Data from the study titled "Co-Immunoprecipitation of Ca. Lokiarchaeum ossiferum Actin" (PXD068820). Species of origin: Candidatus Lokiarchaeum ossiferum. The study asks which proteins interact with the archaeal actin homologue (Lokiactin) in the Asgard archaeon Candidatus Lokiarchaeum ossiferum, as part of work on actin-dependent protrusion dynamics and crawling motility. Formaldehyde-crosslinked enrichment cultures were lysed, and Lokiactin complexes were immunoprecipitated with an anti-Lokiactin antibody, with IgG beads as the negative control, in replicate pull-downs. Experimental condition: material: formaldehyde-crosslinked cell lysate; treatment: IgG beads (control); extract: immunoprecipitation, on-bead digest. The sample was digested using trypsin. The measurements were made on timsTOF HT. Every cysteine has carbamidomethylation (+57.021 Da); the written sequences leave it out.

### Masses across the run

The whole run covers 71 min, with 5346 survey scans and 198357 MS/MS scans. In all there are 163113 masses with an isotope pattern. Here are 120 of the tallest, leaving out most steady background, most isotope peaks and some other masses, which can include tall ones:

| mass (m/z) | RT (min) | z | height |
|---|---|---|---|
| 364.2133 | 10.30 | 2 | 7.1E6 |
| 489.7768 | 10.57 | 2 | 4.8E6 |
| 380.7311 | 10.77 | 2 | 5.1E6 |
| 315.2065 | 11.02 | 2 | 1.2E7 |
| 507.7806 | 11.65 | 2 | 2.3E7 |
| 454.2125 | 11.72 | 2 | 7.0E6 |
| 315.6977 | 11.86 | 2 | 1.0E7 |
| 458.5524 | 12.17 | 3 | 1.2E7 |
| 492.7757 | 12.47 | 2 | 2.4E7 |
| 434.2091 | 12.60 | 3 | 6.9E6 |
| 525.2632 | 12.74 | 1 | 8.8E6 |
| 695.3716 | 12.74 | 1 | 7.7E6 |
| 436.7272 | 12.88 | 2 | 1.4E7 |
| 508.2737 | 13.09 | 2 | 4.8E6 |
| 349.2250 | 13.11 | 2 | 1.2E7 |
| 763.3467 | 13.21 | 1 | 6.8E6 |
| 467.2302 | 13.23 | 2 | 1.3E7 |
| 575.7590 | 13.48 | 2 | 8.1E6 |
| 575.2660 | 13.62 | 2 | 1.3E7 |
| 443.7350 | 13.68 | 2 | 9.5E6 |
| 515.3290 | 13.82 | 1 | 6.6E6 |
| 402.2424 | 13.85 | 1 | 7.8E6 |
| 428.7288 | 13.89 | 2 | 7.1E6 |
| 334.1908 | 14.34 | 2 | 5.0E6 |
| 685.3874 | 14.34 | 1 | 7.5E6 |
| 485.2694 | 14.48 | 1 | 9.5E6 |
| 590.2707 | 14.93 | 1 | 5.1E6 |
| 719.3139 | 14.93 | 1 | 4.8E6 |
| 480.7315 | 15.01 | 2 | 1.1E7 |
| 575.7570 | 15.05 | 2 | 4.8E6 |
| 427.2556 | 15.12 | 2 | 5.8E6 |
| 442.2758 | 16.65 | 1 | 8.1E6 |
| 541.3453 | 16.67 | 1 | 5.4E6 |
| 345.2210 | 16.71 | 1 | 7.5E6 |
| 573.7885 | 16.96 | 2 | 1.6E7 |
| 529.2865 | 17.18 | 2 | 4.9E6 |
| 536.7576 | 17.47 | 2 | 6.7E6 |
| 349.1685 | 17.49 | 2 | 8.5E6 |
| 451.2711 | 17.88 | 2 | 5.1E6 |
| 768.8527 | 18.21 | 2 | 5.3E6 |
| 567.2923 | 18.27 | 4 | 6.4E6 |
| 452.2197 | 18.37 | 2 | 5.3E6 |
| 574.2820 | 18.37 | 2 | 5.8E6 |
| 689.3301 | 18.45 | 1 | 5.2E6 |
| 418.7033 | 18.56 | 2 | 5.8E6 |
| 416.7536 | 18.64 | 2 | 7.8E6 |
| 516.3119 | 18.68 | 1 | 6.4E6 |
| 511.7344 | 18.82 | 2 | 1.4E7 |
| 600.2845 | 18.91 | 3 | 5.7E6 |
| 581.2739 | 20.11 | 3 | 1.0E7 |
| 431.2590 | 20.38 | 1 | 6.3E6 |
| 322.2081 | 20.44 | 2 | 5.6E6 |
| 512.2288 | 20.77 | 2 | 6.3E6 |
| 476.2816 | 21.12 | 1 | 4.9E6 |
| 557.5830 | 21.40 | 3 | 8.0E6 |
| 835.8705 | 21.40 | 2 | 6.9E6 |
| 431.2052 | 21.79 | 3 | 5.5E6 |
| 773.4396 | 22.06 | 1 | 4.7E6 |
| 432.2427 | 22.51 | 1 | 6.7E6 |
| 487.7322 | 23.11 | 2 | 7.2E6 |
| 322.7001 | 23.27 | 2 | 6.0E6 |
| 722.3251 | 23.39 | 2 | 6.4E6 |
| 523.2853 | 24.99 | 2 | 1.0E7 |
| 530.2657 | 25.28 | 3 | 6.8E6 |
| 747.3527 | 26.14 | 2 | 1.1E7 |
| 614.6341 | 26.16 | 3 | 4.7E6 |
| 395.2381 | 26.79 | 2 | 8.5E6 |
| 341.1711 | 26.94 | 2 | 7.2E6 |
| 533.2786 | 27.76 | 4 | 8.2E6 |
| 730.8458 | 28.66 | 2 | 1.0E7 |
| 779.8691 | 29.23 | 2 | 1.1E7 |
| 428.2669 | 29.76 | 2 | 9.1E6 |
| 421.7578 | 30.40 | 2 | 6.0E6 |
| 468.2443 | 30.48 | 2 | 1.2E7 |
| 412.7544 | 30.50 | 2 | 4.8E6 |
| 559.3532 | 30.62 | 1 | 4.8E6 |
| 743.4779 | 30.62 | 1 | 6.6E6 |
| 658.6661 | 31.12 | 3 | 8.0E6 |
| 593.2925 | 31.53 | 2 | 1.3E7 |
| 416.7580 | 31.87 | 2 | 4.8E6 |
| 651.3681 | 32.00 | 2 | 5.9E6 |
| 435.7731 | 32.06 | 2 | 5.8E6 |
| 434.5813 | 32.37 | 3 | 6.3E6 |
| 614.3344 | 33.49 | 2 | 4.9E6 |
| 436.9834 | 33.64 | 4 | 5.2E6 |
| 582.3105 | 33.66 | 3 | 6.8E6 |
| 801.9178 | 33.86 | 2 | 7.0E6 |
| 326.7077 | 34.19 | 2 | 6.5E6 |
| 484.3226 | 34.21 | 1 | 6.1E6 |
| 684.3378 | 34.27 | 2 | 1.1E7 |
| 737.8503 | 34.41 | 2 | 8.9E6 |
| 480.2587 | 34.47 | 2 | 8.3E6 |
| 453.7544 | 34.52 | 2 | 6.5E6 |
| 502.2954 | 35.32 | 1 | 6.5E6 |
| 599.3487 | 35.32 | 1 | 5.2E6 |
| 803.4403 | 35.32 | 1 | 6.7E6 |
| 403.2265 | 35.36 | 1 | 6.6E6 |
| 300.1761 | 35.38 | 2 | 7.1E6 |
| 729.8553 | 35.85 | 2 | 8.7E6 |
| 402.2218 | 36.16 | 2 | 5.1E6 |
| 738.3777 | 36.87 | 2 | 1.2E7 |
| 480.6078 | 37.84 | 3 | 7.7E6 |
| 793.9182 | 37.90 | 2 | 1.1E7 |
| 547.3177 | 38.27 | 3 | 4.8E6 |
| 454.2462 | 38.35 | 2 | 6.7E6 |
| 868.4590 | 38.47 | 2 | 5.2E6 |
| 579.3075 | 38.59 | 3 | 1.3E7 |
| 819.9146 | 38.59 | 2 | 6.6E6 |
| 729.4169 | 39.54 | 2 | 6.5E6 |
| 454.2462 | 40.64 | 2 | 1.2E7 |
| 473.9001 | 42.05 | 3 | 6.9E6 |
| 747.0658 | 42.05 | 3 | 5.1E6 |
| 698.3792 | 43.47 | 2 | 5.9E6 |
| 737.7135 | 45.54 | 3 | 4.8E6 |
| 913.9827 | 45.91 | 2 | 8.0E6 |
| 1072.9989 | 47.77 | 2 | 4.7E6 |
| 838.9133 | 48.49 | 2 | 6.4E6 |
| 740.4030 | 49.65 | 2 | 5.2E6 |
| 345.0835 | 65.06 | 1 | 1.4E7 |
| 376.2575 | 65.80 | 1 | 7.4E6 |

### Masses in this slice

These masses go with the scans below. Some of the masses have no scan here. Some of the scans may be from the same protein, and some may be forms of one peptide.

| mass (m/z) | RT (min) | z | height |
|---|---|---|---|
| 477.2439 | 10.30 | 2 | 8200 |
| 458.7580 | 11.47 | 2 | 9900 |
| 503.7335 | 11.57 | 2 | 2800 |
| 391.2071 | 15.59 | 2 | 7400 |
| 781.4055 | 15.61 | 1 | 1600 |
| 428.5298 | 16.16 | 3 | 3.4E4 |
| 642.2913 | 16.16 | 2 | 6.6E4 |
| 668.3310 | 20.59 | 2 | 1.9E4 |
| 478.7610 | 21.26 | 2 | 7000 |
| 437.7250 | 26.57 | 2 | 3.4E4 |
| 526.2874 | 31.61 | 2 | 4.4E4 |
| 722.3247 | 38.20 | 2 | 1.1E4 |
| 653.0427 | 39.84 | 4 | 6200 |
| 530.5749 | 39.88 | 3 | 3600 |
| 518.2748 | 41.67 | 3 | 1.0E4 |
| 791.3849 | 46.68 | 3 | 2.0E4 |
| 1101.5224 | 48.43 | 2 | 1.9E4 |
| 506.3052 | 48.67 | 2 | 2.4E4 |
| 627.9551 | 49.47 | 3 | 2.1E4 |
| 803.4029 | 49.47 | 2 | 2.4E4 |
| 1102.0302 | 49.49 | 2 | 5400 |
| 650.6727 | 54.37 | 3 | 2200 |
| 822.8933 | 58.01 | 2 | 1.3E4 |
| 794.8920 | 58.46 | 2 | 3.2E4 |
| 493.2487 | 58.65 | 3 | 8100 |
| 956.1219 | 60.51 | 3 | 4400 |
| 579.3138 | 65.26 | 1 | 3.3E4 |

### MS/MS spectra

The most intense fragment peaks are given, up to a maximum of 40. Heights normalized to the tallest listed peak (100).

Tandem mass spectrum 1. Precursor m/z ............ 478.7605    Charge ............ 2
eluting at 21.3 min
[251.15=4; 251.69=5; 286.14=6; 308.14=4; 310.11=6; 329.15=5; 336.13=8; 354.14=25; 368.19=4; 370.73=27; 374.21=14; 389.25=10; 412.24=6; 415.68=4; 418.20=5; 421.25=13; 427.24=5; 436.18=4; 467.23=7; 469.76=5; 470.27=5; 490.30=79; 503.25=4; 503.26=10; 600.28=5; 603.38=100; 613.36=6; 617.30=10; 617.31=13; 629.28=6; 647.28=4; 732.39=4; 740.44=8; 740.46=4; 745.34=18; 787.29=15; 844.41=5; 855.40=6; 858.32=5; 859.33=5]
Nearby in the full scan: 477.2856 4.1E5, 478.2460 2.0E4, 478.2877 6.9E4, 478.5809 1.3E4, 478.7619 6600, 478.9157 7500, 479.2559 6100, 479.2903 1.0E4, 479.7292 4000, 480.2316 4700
Candidates:
1. DTHITTIR (0.99)
Protein: ornithine aminotransferase (NEF87_004673, A0ABY6HXY3)
Fragment assignments:
| m/z | ion |
|---|---|
| 603.38 | y5 |
| 490.30 | y4 |
| 370.73 | y6++ |
| 354.14 | b3 |
| 421.25 | y7++ |
| 389.25 | y3 |
| 740.44 | y6 |
| 336.13 | b3-H2O |
| 467.23 | b4 |
| 412.24 | y7-H2O++ |
| 469.76 | prec-H2O++ |
| 251.15 | int. HI |

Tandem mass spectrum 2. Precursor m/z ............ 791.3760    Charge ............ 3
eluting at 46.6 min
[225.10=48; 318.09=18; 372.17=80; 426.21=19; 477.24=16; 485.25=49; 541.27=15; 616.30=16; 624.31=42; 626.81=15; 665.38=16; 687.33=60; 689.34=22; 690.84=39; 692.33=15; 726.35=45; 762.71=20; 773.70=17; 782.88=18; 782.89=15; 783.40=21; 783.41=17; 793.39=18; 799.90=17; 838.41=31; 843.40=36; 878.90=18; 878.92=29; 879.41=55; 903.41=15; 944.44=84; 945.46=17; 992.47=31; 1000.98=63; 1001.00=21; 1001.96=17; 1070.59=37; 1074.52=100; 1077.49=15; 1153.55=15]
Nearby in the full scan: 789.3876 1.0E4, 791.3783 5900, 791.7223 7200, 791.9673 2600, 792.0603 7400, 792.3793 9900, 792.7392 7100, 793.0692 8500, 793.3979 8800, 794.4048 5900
Candidates:
1. SHFLMASFAPMATAEDRQYAK (0.99)
Protein: Tubulin-like protein CetZ (NEF87_000709, A0ABY6HLN9)
Fragment assignments:
| m/z | ion |
|---|---|
| 1074.52 | y19++ |
| 944.44 | y17++ |
| 372.17 | b3 |
| 1000.98 | y18++ |
| 687.33 | b6 |
| 485.25 | b4 |
| 225.10 | b2 |
| 726.35 | y13++ |
| 690.84 | y12++ |
| 843.40 | y15++ |
| 992.47 | b9 |
| 878.92 | y16++ |
| 799.90 | y14++ |
| 665.38 | y5 |
| 616.30 | b5 |
| 903.41 | b8-H2O |
| 541.27 | y9++ |

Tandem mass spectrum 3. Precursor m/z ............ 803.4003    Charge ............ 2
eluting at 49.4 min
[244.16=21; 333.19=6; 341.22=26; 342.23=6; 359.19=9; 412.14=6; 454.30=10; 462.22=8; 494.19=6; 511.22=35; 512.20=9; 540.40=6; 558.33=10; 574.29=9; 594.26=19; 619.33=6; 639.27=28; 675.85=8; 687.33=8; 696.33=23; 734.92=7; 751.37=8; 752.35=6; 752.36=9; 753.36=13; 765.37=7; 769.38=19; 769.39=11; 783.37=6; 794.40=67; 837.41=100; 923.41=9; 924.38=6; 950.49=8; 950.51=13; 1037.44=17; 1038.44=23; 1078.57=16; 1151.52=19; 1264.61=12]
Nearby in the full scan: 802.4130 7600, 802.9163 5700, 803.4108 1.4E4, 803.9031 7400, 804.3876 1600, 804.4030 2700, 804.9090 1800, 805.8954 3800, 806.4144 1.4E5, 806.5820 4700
Candidates:
1. QVGNEQLPSFFDPK (0.90)
Protein: Tubulin-like protein CetZ (NEF87_000709, A0ABY6HLN9)
Fragment assignments:
| m/z | ion |
|---|---|
| 837.41 | y7 |
| 794.40 | prec-H2O++ |
| 511.22 | b5-NH3 |
| 639.27 | b6-NH3 |
| 244.16 | y2 |
| 769.38 | b7 |
| 1078.57 | y9 |
| 359.19 | y3 |
| 752.36 | b7-NH3 |
| 950.49 | y8 |
| 751.37 | b7-H2O |

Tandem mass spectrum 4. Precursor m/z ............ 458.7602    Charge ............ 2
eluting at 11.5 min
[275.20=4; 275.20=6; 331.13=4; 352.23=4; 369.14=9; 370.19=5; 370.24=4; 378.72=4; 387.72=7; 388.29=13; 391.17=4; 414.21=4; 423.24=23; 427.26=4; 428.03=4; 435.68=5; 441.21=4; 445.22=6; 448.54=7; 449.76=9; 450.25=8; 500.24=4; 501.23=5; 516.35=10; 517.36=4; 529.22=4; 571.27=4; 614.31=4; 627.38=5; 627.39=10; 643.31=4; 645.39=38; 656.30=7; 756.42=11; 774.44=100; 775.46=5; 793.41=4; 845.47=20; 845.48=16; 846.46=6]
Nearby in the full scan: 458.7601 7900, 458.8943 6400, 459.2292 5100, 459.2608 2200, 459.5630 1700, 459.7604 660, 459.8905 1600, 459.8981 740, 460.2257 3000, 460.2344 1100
Candidates:
1. AAEEQLKK (0.99)
Protein: ornithine aminotransferase (NEF87_004673, A0ABY6HXY3)
Fragment assignments:
| m/z | ion |
|---|---|
| 774.44 | y6 |
| 645.39 | y5 |
| 423.24 | y7++ |
| 845.47 | y7 |
| 388.29 | y3 |
| 756.42 | y6-H2O |
| 516.35 | y4 |
| 449.76 | prec-H2O++ |
| 450.25 | prec-NH3++ |
| 387.72 | y6++ |
| 275.20 | y2 |
| 501.23 | a5 |
| 627.38 | y5-H2O |
| 529.22 | b5 |
| 378.72 | y6-H2O++ |
| 370.24 | int. QLK |

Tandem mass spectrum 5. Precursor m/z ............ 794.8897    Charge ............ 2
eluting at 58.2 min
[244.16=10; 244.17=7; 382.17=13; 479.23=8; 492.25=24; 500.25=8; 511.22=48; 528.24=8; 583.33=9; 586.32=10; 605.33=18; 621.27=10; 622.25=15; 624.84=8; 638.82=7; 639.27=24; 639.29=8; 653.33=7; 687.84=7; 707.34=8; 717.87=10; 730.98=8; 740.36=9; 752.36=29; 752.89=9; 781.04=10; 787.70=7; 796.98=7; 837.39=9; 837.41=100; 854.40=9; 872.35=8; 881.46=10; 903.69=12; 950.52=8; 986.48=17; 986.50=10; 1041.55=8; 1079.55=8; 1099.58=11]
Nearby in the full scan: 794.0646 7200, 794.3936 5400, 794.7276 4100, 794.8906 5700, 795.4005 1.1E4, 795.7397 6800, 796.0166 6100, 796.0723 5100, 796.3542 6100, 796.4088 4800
Relative to scan 3, the neutral mass is about 17.02 Da lighter. The peaks in common include scan 3's y2 and y7. Shifted by that mass: that scan's b7 to 752.36.
Candidates:
1. [-17.0265]-QVGNEQLPSFFDPK (0.99)
Protein: Tubulin-like protein CetZ (NEF87_000709, A0ABY6HLN9)
Fragment assignments:
| m/z | ion |
|---|---|
| 837.41 | y7 |
| 511.22 | b5 |
| 752.36 | b7 |
| 639.27 | b6 |
| 622.25 | b6-NH3 |
| 382.17 | b4 |
| 621.27 | b6-H2O |
| 244.16 | y2 |
| 740.36 | y6 |
| 479.23 | int. PSFF |
| 653.33 | y5 |

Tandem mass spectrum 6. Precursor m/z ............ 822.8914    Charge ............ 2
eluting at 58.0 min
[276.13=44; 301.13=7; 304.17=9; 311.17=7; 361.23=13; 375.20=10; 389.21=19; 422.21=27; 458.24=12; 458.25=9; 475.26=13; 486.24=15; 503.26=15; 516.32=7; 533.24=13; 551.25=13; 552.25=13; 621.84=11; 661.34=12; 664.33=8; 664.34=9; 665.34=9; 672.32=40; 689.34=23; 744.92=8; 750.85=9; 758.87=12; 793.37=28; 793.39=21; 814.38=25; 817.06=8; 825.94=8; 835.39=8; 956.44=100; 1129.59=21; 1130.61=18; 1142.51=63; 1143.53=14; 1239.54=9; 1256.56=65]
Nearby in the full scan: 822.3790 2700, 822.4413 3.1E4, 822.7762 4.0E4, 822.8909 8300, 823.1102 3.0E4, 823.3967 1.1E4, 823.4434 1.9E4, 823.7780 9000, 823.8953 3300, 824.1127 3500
Candidates:
1. GAFLNWYEIEGMSK (0.99)
Protein: Tubulin-like protein CetZ (NEF87_000709, A0ABY6HLN9)
Fragment assignments:
| m/z | ion |
|---|---|
| 956.44 | y8 |
| 1256.56 | y10 |
| 1142.51 | y9 |
| 276.13 | b3 |
| 672.32 | b6-NH3 |
| 793.37 | y7 |
| 422.21 | y4 |
| 814.38 | prec-NH3++ |
| 689.34 | b6 |
| 389.21 | b4 |
| 486.24 | b5-NH3 |
| 503.26 | b5 |
| 551.25 | y5 |
| 475.26 | a5 |
| 533.24 | y5-H2O |
| 361.23 | a4 |
| 758.87 | y12++ |
| 661.34 | a6 |
| 1239.54 | y10-NH3 |
| 664.33 | y6 |
| 835.39 | b7-NH3 |
| 301.13 | int. NW |

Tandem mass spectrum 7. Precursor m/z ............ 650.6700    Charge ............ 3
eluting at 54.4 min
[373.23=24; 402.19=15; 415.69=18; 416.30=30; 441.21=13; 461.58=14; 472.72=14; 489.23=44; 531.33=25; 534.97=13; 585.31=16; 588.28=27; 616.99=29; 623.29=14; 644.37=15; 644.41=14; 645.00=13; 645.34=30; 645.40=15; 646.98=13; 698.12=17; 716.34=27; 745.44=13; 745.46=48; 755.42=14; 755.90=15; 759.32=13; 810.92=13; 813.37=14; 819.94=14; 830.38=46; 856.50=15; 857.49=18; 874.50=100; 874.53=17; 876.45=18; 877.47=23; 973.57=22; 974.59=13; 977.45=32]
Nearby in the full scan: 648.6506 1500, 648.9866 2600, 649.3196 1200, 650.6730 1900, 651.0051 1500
Candidates:
1. TPNQFQNFVETLDLRK (0.95)
Protein: Nudix hydrolase domain-containing protein (NEF87_001236, A0ABY6HN56)
Fragment assignments:
| m/z | ion |
|---|---|
| 874.50 | y7 |
| 745.46 | y6 |
| 830.38 | b7 |
| 977.45 | b8 |
| 416.30 | y3 |
| 616.99 | y15+++ |
| 588.28 | b5 |
| 716.34 | b6 |
| 531.33 | y4 |
| 373.23 | y6++ |
| 973.57 | y8 |
| 857.49 | y7-NH3 |
| 876.45 | y14++ |
| 856.50 | y7-H2O |
| 755.42 | y12++ |
| 644.41 | y5 |
| 810.92 | y13-NH3++ |
| 441.21 | b4 |
| 645.00 | prec-NH3+++ |

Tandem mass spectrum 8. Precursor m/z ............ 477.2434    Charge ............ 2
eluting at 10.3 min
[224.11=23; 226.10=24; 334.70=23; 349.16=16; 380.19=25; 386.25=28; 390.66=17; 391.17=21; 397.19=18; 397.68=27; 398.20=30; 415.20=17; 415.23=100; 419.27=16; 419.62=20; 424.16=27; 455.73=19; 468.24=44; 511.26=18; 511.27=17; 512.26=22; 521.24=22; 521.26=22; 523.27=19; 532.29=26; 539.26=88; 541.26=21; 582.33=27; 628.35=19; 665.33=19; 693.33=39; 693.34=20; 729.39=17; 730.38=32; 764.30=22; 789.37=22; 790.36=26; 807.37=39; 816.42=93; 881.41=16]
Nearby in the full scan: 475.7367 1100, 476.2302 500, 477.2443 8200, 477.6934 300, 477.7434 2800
Candidates:
1. HSTGGVPGNK (0.99)
Protein: AMP phosphorylase (NEF87_004614, A0ABY6I0V2)
Fragment assignments:
| m/z | ion |
|---|---|
| 415.23 | y4 |
| 816.42 | y9 |
| 539.26 | b6 |
| 468.24 | prec-H2O++ |
| 807.37 | b9 |
| 693.33 | b8 |
| 398.20 | y4-NH3 |
| 789.37 | b9-H2O |
| 665.33 | a8 |
| 511.27 | a6 |
| 729.39 | y8 |

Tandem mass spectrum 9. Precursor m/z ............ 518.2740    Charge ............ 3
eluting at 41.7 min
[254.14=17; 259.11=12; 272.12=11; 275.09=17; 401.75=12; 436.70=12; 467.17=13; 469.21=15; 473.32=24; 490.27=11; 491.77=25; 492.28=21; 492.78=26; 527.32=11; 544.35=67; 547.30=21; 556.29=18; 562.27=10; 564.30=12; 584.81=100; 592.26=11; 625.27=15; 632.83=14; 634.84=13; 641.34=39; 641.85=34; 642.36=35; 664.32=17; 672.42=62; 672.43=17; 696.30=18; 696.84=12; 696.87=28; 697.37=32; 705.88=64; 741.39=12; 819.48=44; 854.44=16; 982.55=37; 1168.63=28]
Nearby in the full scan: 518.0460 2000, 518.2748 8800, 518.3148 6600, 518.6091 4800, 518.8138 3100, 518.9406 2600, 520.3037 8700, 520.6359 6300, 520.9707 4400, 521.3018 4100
Candidates:
1. AAELGEYFQAGLRK (0.99)
Protein: ornithine aminotransferase (NEF87_004673, A0ABY6HXY3)
Fragment assignments:
| m/z | ion |
|---|---|
| 584.81 | y10++ |
| 544.35 | y5 |
| 705.88 | y12++ |
| 672.42 | y6 |
| 819.48 | y7 |
| 641.34 | y11++ |
| 982.55 | y8 |
| 697.37 | y12-NH3++ |
| 696.87 | y12-H2O++ |
| 1168.63 | y10 |
| 491.77 | y8++ |
| 473.32 | y4 |
| 547.30 | y9-H2O++ |
| 556.29 | y9++ |
| 632.83 | y11-NH3++ |
| 741.39 | y13++ |
| 272.12 | b3 |

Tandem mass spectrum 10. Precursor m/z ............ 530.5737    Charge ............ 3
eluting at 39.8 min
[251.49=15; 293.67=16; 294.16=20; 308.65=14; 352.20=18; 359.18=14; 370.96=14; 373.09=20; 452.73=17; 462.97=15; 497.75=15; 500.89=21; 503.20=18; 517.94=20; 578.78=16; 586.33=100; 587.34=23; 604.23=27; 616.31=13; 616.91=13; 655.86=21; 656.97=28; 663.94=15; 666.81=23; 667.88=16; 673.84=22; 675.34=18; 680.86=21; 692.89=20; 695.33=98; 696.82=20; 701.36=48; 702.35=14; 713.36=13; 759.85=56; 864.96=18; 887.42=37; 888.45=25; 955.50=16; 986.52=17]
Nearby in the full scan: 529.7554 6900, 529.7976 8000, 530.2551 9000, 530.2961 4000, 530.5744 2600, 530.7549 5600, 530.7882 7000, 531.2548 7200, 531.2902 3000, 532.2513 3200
Candidates:
1. AEGCWVWDPEGRK (0.99)
Protein: ornithine aminotransferase (NEF87_004673, A0ABY6HXY3)
Fragment assignments:
| m/z | ion |
|---|---|
| 586.33 | y5 |
| 695.33 | y11++ |
| 759.85 | y12++ |
| 701.36 | y6 |
| 887.42 | y7 |
| 604.23 | b5 |
| 666.81 | y10++ |
| 986.52 | y8 |
| 293.67 | y5++ |

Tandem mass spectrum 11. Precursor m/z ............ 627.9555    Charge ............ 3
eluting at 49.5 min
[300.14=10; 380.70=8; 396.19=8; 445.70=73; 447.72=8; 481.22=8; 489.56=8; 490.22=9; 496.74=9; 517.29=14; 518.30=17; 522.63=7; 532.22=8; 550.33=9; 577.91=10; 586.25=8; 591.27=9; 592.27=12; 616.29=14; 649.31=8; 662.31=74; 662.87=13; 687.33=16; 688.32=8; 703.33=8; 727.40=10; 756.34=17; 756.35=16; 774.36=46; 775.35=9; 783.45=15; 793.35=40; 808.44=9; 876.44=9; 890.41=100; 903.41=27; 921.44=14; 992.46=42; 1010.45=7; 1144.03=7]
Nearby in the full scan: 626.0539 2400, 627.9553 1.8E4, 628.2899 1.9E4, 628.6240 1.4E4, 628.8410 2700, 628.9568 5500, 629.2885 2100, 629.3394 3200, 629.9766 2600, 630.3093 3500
Compared with scan 2, the neutral mass is about 490.26 Da lighter. Recurring here: scan 2's b5, b6 and b9. Shifted by that mass, divided by the ion's charge: that scan's y12++ to 445.70 (y8++ here), y13++ to 481.22 (y9++ here).
Candidates:
1. SHFLMASFAPMATAEDR (0.99)
Protein: Tubulin-like protein CetZ (NEF87_000709, A0ABY6HLN9)
Fragment assignments:
| m/z | ion |
|---|---|
| 890.41 | y8 |
| 662.31 | y6 |
| 445.70 | y8++ |
| 774.36 | b7 |
| 992.46 | b9 |
| 793.35 | y7 |
| 903.41 | b8-H2O |
| 687.33 | b6 |
| 756.35 | b7-H2O |
| 921.44 | b8 |
| 616.29 | b5 |
| 300.14 | int. APM |
| 591.27 | y5 |
| 490.22 | y4 |
| 496.74 | b9++ |
| 775.35 | y7-H2O |
| 481.22 | y9++ |

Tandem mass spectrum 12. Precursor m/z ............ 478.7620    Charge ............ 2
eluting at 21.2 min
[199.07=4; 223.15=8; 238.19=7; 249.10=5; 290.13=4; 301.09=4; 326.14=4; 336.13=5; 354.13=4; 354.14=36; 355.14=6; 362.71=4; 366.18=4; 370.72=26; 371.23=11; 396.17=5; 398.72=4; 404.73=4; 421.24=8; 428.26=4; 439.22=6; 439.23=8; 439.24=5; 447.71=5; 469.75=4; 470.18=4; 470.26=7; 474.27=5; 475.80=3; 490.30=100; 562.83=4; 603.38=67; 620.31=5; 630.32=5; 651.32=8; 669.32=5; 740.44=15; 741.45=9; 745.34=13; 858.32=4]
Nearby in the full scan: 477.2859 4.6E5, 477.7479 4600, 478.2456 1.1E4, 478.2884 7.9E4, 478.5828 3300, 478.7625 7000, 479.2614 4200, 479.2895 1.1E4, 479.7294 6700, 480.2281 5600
The same precursor as scan 1 and at about the same time. Recurring here: that scan's b3, y4, y5, y6, y6++ and y7++.
Candidates:
1. DTHITTIR (0.99)
Protein: ornithine aminotransferase (NEF87_004673, A0ABY6HXY3)
Fragment assignments:
| m/z | ion |
|---|---|
| 490.30 | y4 |
| 603.38 | y5 |
| 354.14 | b3 |
| 370.72 | y6++ |
| 740.44 | y6 |
| 371.23 | y3-H2O |
| 651.32 | b6-H2O |
| 421.24 | y7++ |
| 669.32 | b6 |
| 336.13 | b3-H2O |
| 326.14 | a3 |

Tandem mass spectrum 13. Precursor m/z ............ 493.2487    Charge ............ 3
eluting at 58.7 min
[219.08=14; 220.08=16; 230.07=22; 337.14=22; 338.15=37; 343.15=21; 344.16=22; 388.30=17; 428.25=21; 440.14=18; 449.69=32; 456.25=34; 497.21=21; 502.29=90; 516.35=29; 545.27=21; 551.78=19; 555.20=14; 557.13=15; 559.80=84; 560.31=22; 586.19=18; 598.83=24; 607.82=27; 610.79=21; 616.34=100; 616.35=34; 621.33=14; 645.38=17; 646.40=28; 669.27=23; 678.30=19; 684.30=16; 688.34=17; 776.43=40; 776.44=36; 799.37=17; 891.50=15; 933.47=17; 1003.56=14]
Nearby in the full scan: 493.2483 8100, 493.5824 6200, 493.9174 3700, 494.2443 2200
Candidates:
1. DMIDNIMEQLKK (0.99)
Protein: Tubulin-like protein CetZ (NEF87_000709, A0ABY6HLN9)
Fragment assignments:
| m/z | ion |
|---|---|
| 616.34 | y10++ |
| 502.29 | y8++ |
| 559.80 | y9++ |
| 776.43 | y6 |
| 456.25 | int. IDNI |
| 516.35 | y4 |
| 607.82 | y10-NH3++ |
| 388.30 | y3 |
| 645.38 | y5 |
| 684.30 | b6-H2O |
| 219.08 | a2 |
| 1003.56 | y8 |

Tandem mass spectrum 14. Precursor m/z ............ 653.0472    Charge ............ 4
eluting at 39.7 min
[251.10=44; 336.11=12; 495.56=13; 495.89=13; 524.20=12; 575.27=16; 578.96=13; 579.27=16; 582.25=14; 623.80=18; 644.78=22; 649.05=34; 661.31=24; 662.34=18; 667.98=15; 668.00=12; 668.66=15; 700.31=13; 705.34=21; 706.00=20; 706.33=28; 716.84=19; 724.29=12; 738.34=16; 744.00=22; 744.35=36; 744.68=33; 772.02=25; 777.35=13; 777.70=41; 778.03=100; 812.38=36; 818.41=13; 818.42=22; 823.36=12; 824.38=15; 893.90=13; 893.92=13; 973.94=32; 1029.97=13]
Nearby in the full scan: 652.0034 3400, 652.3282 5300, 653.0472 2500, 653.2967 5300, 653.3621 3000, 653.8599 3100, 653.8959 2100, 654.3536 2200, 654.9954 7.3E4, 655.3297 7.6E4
Candidates:
1. YLDCLSAYSSQNMGHCHPEIVK (0.60)
2. none of these (0.40)
Protein: ornithine aminotransferase (NEF87_004673, A0ABY6HXY3), if the peptide is right
Fragment assignments:
| m/z | ion |
|---|---|
| 812.38 | y14++ |
| 661.31 | y11++ |
| 716.84 | y12-NH3++ |
| 893.90 | y15++ |
| 823.36 | b7 |

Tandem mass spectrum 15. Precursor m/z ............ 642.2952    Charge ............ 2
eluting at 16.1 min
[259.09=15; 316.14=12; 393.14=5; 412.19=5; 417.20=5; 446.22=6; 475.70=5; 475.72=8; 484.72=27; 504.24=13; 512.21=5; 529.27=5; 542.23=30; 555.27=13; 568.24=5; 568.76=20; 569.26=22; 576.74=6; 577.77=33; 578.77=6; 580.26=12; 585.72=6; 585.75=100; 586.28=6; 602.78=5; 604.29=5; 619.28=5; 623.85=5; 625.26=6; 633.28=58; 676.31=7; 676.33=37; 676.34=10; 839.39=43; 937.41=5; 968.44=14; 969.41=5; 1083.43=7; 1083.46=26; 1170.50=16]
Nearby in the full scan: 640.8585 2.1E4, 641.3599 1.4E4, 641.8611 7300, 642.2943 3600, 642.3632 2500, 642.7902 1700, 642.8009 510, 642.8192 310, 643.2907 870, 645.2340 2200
Candidates:
1. LSDEYKRDEE (0.99)
Protein: Tubulin-like protein CetZ (NEF87_000709, A0ABY6HLN9)
Fragment assignments:
| m/z | ion |
|---|---|
| 585.75 | y9++ |
| 633.28 | prec-H2O++ |
| 839.39 | y6 |
| 676.33 | y5 |
| 542.23 | y8++ |
| 484.72 | y7++ |
| 1083.46 | y8 |
| 569.26 | b9++ 13C |
| 568.76 | b9++ |
| 1170.50 | y9 |
| 259.09 | y2-H2O |
| 968.44 | y7 |
| 504.24 | b8++ |
| 475.72 | y7-H2O++ |
| 576.74 | y9-H2O++ |
| 529.27 | int. KRDE |

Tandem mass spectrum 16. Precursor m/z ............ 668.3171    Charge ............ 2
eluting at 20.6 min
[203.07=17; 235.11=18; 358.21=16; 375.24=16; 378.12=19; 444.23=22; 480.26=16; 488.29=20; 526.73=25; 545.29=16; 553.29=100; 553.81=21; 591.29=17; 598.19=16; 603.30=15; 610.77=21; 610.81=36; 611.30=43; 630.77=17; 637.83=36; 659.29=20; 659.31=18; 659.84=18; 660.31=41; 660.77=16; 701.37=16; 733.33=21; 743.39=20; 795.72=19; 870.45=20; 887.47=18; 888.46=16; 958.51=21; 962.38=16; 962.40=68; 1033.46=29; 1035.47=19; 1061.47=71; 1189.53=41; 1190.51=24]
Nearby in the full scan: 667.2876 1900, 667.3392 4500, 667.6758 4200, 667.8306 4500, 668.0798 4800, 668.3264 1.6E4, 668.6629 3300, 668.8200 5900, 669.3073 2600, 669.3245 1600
Candidates:
1. DDFAGARDNVQK (0.99)
Protein: Tubulin-like protein CetZ (NEF87_000709, A0ABY6HLN9)
Fragment assignments:
| m/z | ion |
|---|---|
| 553.29 | y10++ |
| 1061.47 | b10 |
| 962.40 | b9 |
| 611.30 | y11++ 13C |
| 1189.53 | b11 |
| 610.81 | y11++ |
| 444.23 | y8++ |
| 733.33 | b7 |
| 958.51 | y9 |
| 488.29 | y4 |
| 870.45 | y8-NH3 |
| 378.12 | b3 |
| 887.47 | y8 |
| 659.31 | prec-H2O++ |
| 203.07 | a2 |

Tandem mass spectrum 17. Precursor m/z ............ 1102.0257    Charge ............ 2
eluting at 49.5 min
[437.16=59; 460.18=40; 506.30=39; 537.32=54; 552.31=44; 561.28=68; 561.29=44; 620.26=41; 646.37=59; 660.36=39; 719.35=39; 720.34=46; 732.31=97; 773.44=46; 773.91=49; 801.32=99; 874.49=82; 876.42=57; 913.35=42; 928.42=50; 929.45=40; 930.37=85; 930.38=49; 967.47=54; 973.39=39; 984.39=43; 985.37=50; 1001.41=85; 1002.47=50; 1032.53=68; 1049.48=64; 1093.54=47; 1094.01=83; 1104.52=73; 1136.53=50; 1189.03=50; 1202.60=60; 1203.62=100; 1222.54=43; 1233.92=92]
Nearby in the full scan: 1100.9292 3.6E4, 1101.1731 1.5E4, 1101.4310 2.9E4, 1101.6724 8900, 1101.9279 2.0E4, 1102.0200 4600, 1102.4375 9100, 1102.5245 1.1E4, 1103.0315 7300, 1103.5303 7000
Candidates: not identified

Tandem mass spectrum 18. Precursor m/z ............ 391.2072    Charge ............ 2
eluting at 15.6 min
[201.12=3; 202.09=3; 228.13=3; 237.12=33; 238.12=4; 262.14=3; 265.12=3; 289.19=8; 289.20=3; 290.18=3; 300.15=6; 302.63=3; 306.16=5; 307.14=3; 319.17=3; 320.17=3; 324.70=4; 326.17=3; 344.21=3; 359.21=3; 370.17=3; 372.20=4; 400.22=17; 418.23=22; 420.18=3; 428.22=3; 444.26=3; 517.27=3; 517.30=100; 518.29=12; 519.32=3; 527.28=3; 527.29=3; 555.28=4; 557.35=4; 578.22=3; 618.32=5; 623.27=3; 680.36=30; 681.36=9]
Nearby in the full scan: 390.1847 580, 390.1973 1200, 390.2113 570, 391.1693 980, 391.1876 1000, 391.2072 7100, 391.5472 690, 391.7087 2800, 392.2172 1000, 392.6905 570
Candidates:
1. TYVEAAK (0.95)
Protein: ABC transmembrane type-1 domain-containing protein (NEF87_000725, A0ABY6HLP9)
Fragment assignments:
| m/z | ion |
|---|---|
| 517.30 | y5 |
| 237.12 | a2 |
| 680.36 | y6 |
| 418.23 | y4 |
| 400.22 | y4-H2O |
| 289.19 | y3 |
| 265.12 | b2 |

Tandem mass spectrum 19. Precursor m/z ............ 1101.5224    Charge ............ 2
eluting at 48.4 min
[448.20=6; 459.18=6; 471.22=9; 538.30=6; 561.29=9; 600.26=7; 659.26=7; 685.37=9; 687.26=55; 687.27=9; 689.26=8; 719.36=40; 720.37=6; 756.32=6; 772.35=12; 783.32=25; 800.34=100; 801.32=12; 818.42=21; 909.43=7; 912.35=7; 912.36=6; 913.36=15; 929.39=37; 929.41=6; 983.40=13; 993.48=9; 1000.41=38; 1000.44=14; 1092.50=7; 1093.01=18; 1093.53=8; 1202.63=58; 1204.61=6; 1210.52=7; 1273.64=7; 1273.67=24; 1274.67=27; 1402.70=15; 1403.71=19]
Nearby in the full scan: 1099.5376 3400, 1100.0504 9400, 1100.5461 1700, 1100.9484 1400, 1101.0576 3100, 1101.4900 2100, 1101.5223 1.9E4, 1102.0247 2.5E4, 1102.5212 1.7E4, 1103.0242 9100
Candidates:
1. [+42.0106]-SAEENNIEAPTSVVGTIDGEK (0.90)
Protein: ABC transmembrane type-1 domain-containing protein (NEF87_000725, A0ABY6HLP9)
Fragment assignments:
| m/z | ion |
|---|---|
| 800.34 | b7 |
| 1202.63 | y12 |
| 687.26 | b6 |
| 719.36 | y7 |
| 1000.41 | b9 |
| 929.39 | b8 |
| 1274.67 | y13 13C |
| 783.32 | b7-NH3 |
| 1273.67 | y13 |
| 818.42 | y8 |
| 1403.71 | y14 13C |
| 1093.01 | prec-NH3++ |
| 1402.70 | y14 |
| 983.40 | b9-NH3 |
| 772.35 | a7 |
| 561.29 | y5 |
| 471.22 | int. ENNI |
| 659.26 | a6 |
| 459.18 | b4 |
| 912.36 | b8-NH3 |
| 448.20 | y4 |

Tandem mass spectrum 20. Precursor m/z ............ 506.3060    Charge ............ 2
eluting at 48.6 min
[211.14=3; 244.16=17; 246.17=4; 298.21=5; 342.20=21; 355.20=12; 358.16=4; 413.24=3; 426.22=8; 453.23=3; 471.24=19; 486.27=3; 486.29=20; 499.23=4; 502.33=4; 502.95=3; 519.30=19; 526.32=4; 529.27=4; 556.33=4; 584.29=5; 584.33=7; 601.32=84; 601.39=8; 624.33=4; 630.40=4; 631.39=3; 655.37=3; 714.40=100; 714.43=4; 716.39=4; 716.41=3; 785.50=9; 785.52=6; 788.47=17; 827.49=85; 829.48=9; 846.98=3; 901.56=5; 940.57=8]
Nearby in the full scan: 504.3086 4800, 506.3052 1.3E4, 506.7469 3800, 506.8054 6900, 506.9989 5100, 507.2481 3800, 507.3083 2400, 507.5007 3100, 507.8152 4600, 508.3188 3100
Candidates:
1. ALLIDLEPK (0.99)
Protein: Tubulin-like protein CetZ (NEF87_000709, A0ABY6HLN9)
Fragment assignments:
| m/z | ion |
|---|---|
| 714.40 | y6 |
| 827.49 | y7 |
| 601.32 | y5 |
| 342.20 | int. LID |
| 486.29 | y4 |
| 471.24 | int. IDLE |
| 244.16 | y2 |
| 355.20 | y3-H2O |
| 940.57 | y8 |
| 584.29 | y5-NH3 |
| 298.21 | b3 |
| 358.16 | int. DLE |
| 526.32 | b5 |

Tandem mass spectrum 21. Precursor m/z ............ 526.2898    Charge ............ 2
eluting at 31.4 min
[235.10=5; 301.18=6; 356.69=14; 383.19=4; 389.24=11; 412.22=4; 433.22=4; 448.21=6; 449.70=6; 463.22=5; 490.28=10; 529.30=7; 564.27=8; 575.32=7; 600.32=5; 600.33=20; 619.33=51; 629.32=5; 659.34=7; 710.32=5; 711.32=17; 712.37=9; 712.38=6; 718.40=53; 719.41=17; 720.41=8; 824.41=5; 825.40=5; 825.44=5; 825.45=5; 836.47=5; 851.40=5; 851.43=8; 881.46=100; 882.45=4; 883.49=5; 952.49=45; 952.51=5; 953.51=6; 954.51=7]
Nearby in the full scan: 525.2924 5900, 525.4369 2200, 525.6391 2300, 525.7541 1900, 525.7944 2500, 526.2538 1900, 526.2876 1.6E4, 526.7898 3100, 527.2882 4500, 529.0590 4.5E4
Candidates:
1. VAYVETLEK (0.99)
Protein: LL-diaminopimelate aminotransferase (NEF87_000606, A0ABY6HLD2)
Fragment assignments:
| m/z | ion |
|---|---|
| 881.46 | y7 |
| 718.40 | y6 |
| 619.33 | y5 |
| 952.49 | y8 |
| 389.24 | y3 |
| 490.28 | y4 |

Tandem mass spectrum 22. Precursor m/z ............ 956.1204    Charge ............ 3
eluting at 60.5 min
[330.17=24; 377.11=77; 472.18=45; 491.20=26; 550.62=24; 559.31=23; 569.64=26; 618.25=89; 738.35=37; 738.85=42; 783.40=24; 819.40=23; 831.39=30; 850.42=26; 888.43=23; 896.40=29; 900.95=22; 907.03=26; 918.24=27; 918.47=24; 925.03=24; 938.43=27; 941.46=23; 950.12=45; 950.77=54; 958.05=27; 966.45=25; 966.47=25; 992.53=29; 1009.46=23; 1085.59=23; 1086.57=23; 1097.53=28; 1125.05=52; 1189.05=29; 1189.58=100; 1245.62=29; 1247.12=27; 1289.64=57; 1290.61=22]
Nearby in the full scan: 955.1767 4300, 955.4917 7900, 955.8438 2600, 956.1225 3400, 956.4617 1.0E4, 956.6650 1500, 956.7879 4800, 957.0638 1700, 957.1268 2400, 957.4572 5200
Candidates:
1. CESLQGFIMTHAVGGGSGGGLGCLIMEK (0.60)
2. none of these (0.40)
Protein: Tubulin-like protein CetZ (NEF87_000709, A0ABY6HLN9), if the peptide is right
Fragment assignments:
| m/z | ion |
|---|---|
| 618.25 | b5 |
| 377.11 | b3 |
| 1125.05 | y23++ |
| 950.12 | prec-H2O+++ |
| 472.18 | b4-H2O |
| 1245.62 | y25++ |
| 850.42 | y7 |
| 966.47 | y20++ |
| 900.95 | y19++ |

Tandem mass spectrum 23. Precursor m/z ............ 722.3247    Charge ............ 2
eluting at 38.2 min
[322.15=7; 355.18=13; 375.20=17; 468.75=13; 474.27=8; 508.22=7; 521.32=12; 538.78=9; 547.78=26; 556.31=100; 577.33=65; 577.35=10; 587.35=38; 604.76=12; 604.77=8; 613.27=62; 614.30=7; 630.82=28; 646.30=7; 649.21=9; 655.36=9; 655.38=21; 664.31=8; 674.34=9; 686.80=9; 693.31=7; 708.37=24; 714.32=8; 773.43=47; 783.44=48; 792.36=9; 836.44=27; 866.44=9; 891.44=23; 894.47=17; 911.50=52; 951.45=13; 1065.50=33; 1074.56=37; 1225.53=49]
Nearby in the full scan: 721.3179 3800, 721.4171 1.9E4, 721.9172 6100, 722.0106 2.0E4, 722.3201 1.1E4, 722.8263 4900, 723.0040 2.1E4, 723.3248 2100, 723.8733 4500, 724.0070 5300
Candidates:
1. AFCNDQMGPYLK (0.99)
Protein: ornithine aminotransferase (NEF87_004673, A0ABY6HXY3)
Fragment assignments:
| m/z | ion |
|---|---|
| 577.33 | y5 |
| 613.27 | y10++ |
| 1225.53 | y10 |
| 1065.50 | y9 |
| 836.44 | y7 |
| 708.37 | y6 |
| 951.45 | y8 |
| 604.76 | y10-NH3++ |
| 686.80 | y11++ |

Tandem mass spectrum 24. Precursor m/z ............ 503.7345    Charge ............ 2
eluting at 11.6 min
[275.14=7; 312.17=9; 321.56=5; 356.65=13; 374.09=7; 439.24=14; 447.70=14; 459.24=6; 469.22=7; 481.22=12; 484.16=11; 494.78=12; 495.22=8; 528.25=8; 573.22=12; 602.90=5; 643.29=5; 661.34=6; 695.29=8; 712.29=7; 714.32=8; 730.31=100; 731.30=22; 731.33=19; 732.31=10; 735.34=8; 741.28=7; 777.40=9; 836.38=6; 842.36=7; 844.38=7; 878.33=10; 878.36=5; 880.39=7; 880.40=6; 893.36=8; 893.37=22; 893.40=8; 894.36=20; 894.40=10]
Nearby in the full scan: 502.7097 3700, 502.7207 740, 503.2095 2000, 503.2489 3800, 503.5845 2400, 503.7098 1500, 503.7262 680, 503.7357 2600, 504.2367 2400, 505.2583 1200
Candidates:
1. IYSDSEHR (0.98)
Protein: AMP phosphorylase (NEF87_004614, A0ABY6I0V2)
Fragment assignments:
| m/z | ion |
|---|---|
| 730.31 | y6 |
| 893.37 | y7 |
| 356.65 | y6-H2O++ |
| 312.17 | y2 |
| 528.25 | y4 |
| 495.22 | prec-NH3++ |
| 695.29 | b6 |
| 643.29 | y5 |

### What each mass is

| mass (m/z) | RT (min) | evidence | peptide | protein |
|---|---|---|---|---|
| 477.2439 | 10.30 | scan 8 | HSTGGVPGNK | AMP phosphorylase (A0ABY6I0V2) |
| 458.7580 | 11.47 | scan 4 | AAEEQLKK | ornithine aminotransferase (A0ABY6HXY3) |
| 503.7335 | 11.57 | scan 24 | IYSDSEHR | AMP phosphorylase (A0ABY6I0V2) |
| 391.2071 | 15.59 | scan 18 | TYVEAAK | ABC transmembrane type-1 domain-containing protein (A0ABY6HLP9) |
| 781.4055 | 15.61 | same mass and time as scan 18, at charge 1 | TYVEAAK | ABC transmembrane type-1 domain-containing protein (A0ABY6HLP9) |
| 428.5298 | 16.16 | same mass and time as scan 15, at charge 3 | LSDEYKRDEE | Tubulin-like protein CetZ (A0ABY6HLN9) |
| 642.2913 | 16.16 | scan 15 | LSDEYKRDEE | Tubulin-like protein CetZ (A0ABY6HLN9) |
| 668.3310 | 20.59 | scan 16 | DDFAGARDNVQK | Tubulin-like protein CetZ (A0ABY6HLN9) |
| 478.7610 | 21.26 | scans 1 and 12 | DTHITTIR | ornithine aminotransferase (A0ABY6HXY3) |
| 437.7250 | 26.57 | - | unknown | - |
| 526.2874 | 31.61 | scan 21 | VAYVETLEK | LL-diaminopimelate aminotransferase (A0ABY6HLD2) |
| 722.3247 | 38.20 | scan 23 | AFCNDQMGPYLK | ornithine aminotransferase (A0ABY6HXY3) |
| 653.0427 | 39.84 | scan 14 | YLDCLSAYSSQNMGHCHPEIVK (uncertain) | ornithine aminotransferase (A0ABY6HXY3), if the peptide is right |
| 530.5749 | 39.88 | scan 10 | AEGCWVWDPEGRK | ornithine aminotransferase (A0ABY6HXY3) |
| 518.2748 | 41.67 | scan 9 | AAELGEYFQAGLRK | ornithine aminotransferase (A0ABY6HXY3) |
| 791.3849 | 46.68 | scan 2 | SHFLMASFAPMATAEDRQYAK | Tubulin-like protein CetZ (A0ABY6HLN9) |
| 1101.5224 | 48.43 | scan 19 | [+42.0106]-SAEENNIEAPTSVVGTIDGEK | ABC transmembrane type-1 domain-containing protein (A0ABY6HLP9) |
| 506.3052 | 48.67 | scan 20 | ALLIDLEPK | Tubulin-like protein CetZ (A0ABY6HLN9) |
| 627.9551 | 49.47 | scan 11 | SHFLMASFAPMATAEDR | Tubulin-like protein CetZ (A0ABY6HLN9) |
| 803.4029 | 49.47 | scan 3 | QVGNEQLPSFFDPK | Tubulin-like protein CetZ (A0ABY6HLN9) |
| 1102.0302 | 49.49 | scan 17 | unknown | - |
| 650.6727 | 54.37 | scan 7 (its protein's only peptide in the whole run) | TPNQFQNFVETLDLRK | Nudix hydrolase domain-containing protein (A0ABY6HN56) (rests on one peptide) |
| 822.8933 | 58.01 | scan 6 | GAFLNWYEIEGMSK | Tubulin-like protein CetZ (A0ABY6HLN9) |
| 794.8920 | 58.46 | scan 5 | [-17.0265]-QVGNEQLPSFFDPK | Tubulin-like protein CetZ (A0ABY6HLN9) |
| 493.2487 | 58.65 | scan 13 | DMIDNIMEQLKK | Tubulin-like protein CetZ (A0ABY6HLN9) |
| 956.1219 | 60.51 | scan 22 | CESLQGFIMTHAVGGGSGGGLGCLIMEK (uncertain) | Tubulin-like protein CetZ (A0ABY6HLN9), if the peptide is right |
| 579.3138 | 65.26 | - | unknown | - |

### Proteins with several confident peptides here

- Scans 1, 4, 9, 10, 12 and 23: 5 peptides of ornithine aminotransferase (NEF87_004673, A0ABY6HXY3). These scans cover residues 29-41, 64-71, 78-89, 330-343 and 387-394 of its 419 residues. Scan 14 may belong here too.
- Scans 2, 3, 5, 6, 11, 13, 15, 16 and 20: 8 peptides of Tubulin-like protein CetZ (NEF87_000709, A0ABY6HLN9). These scans cover residues 62-70, 74-87, 110-121, 262-282 and 389-424 of its 424 residues. Scan 22 may belong here too.
- Scans 8 and 24: 2 peptides of AMP phosphorylase (NEF87_004614, A0ABY6I0V2). These scans cover residues 175-184 and 481-488 of its 512 residues.
- Scans 18 and 19: 2 peptides of ABC transmembrane type-1 domain-containing protein (NEF87_000725, A0ABY6HLP9). These scans cover residues 2-22 and 245-251 of its 368 residues.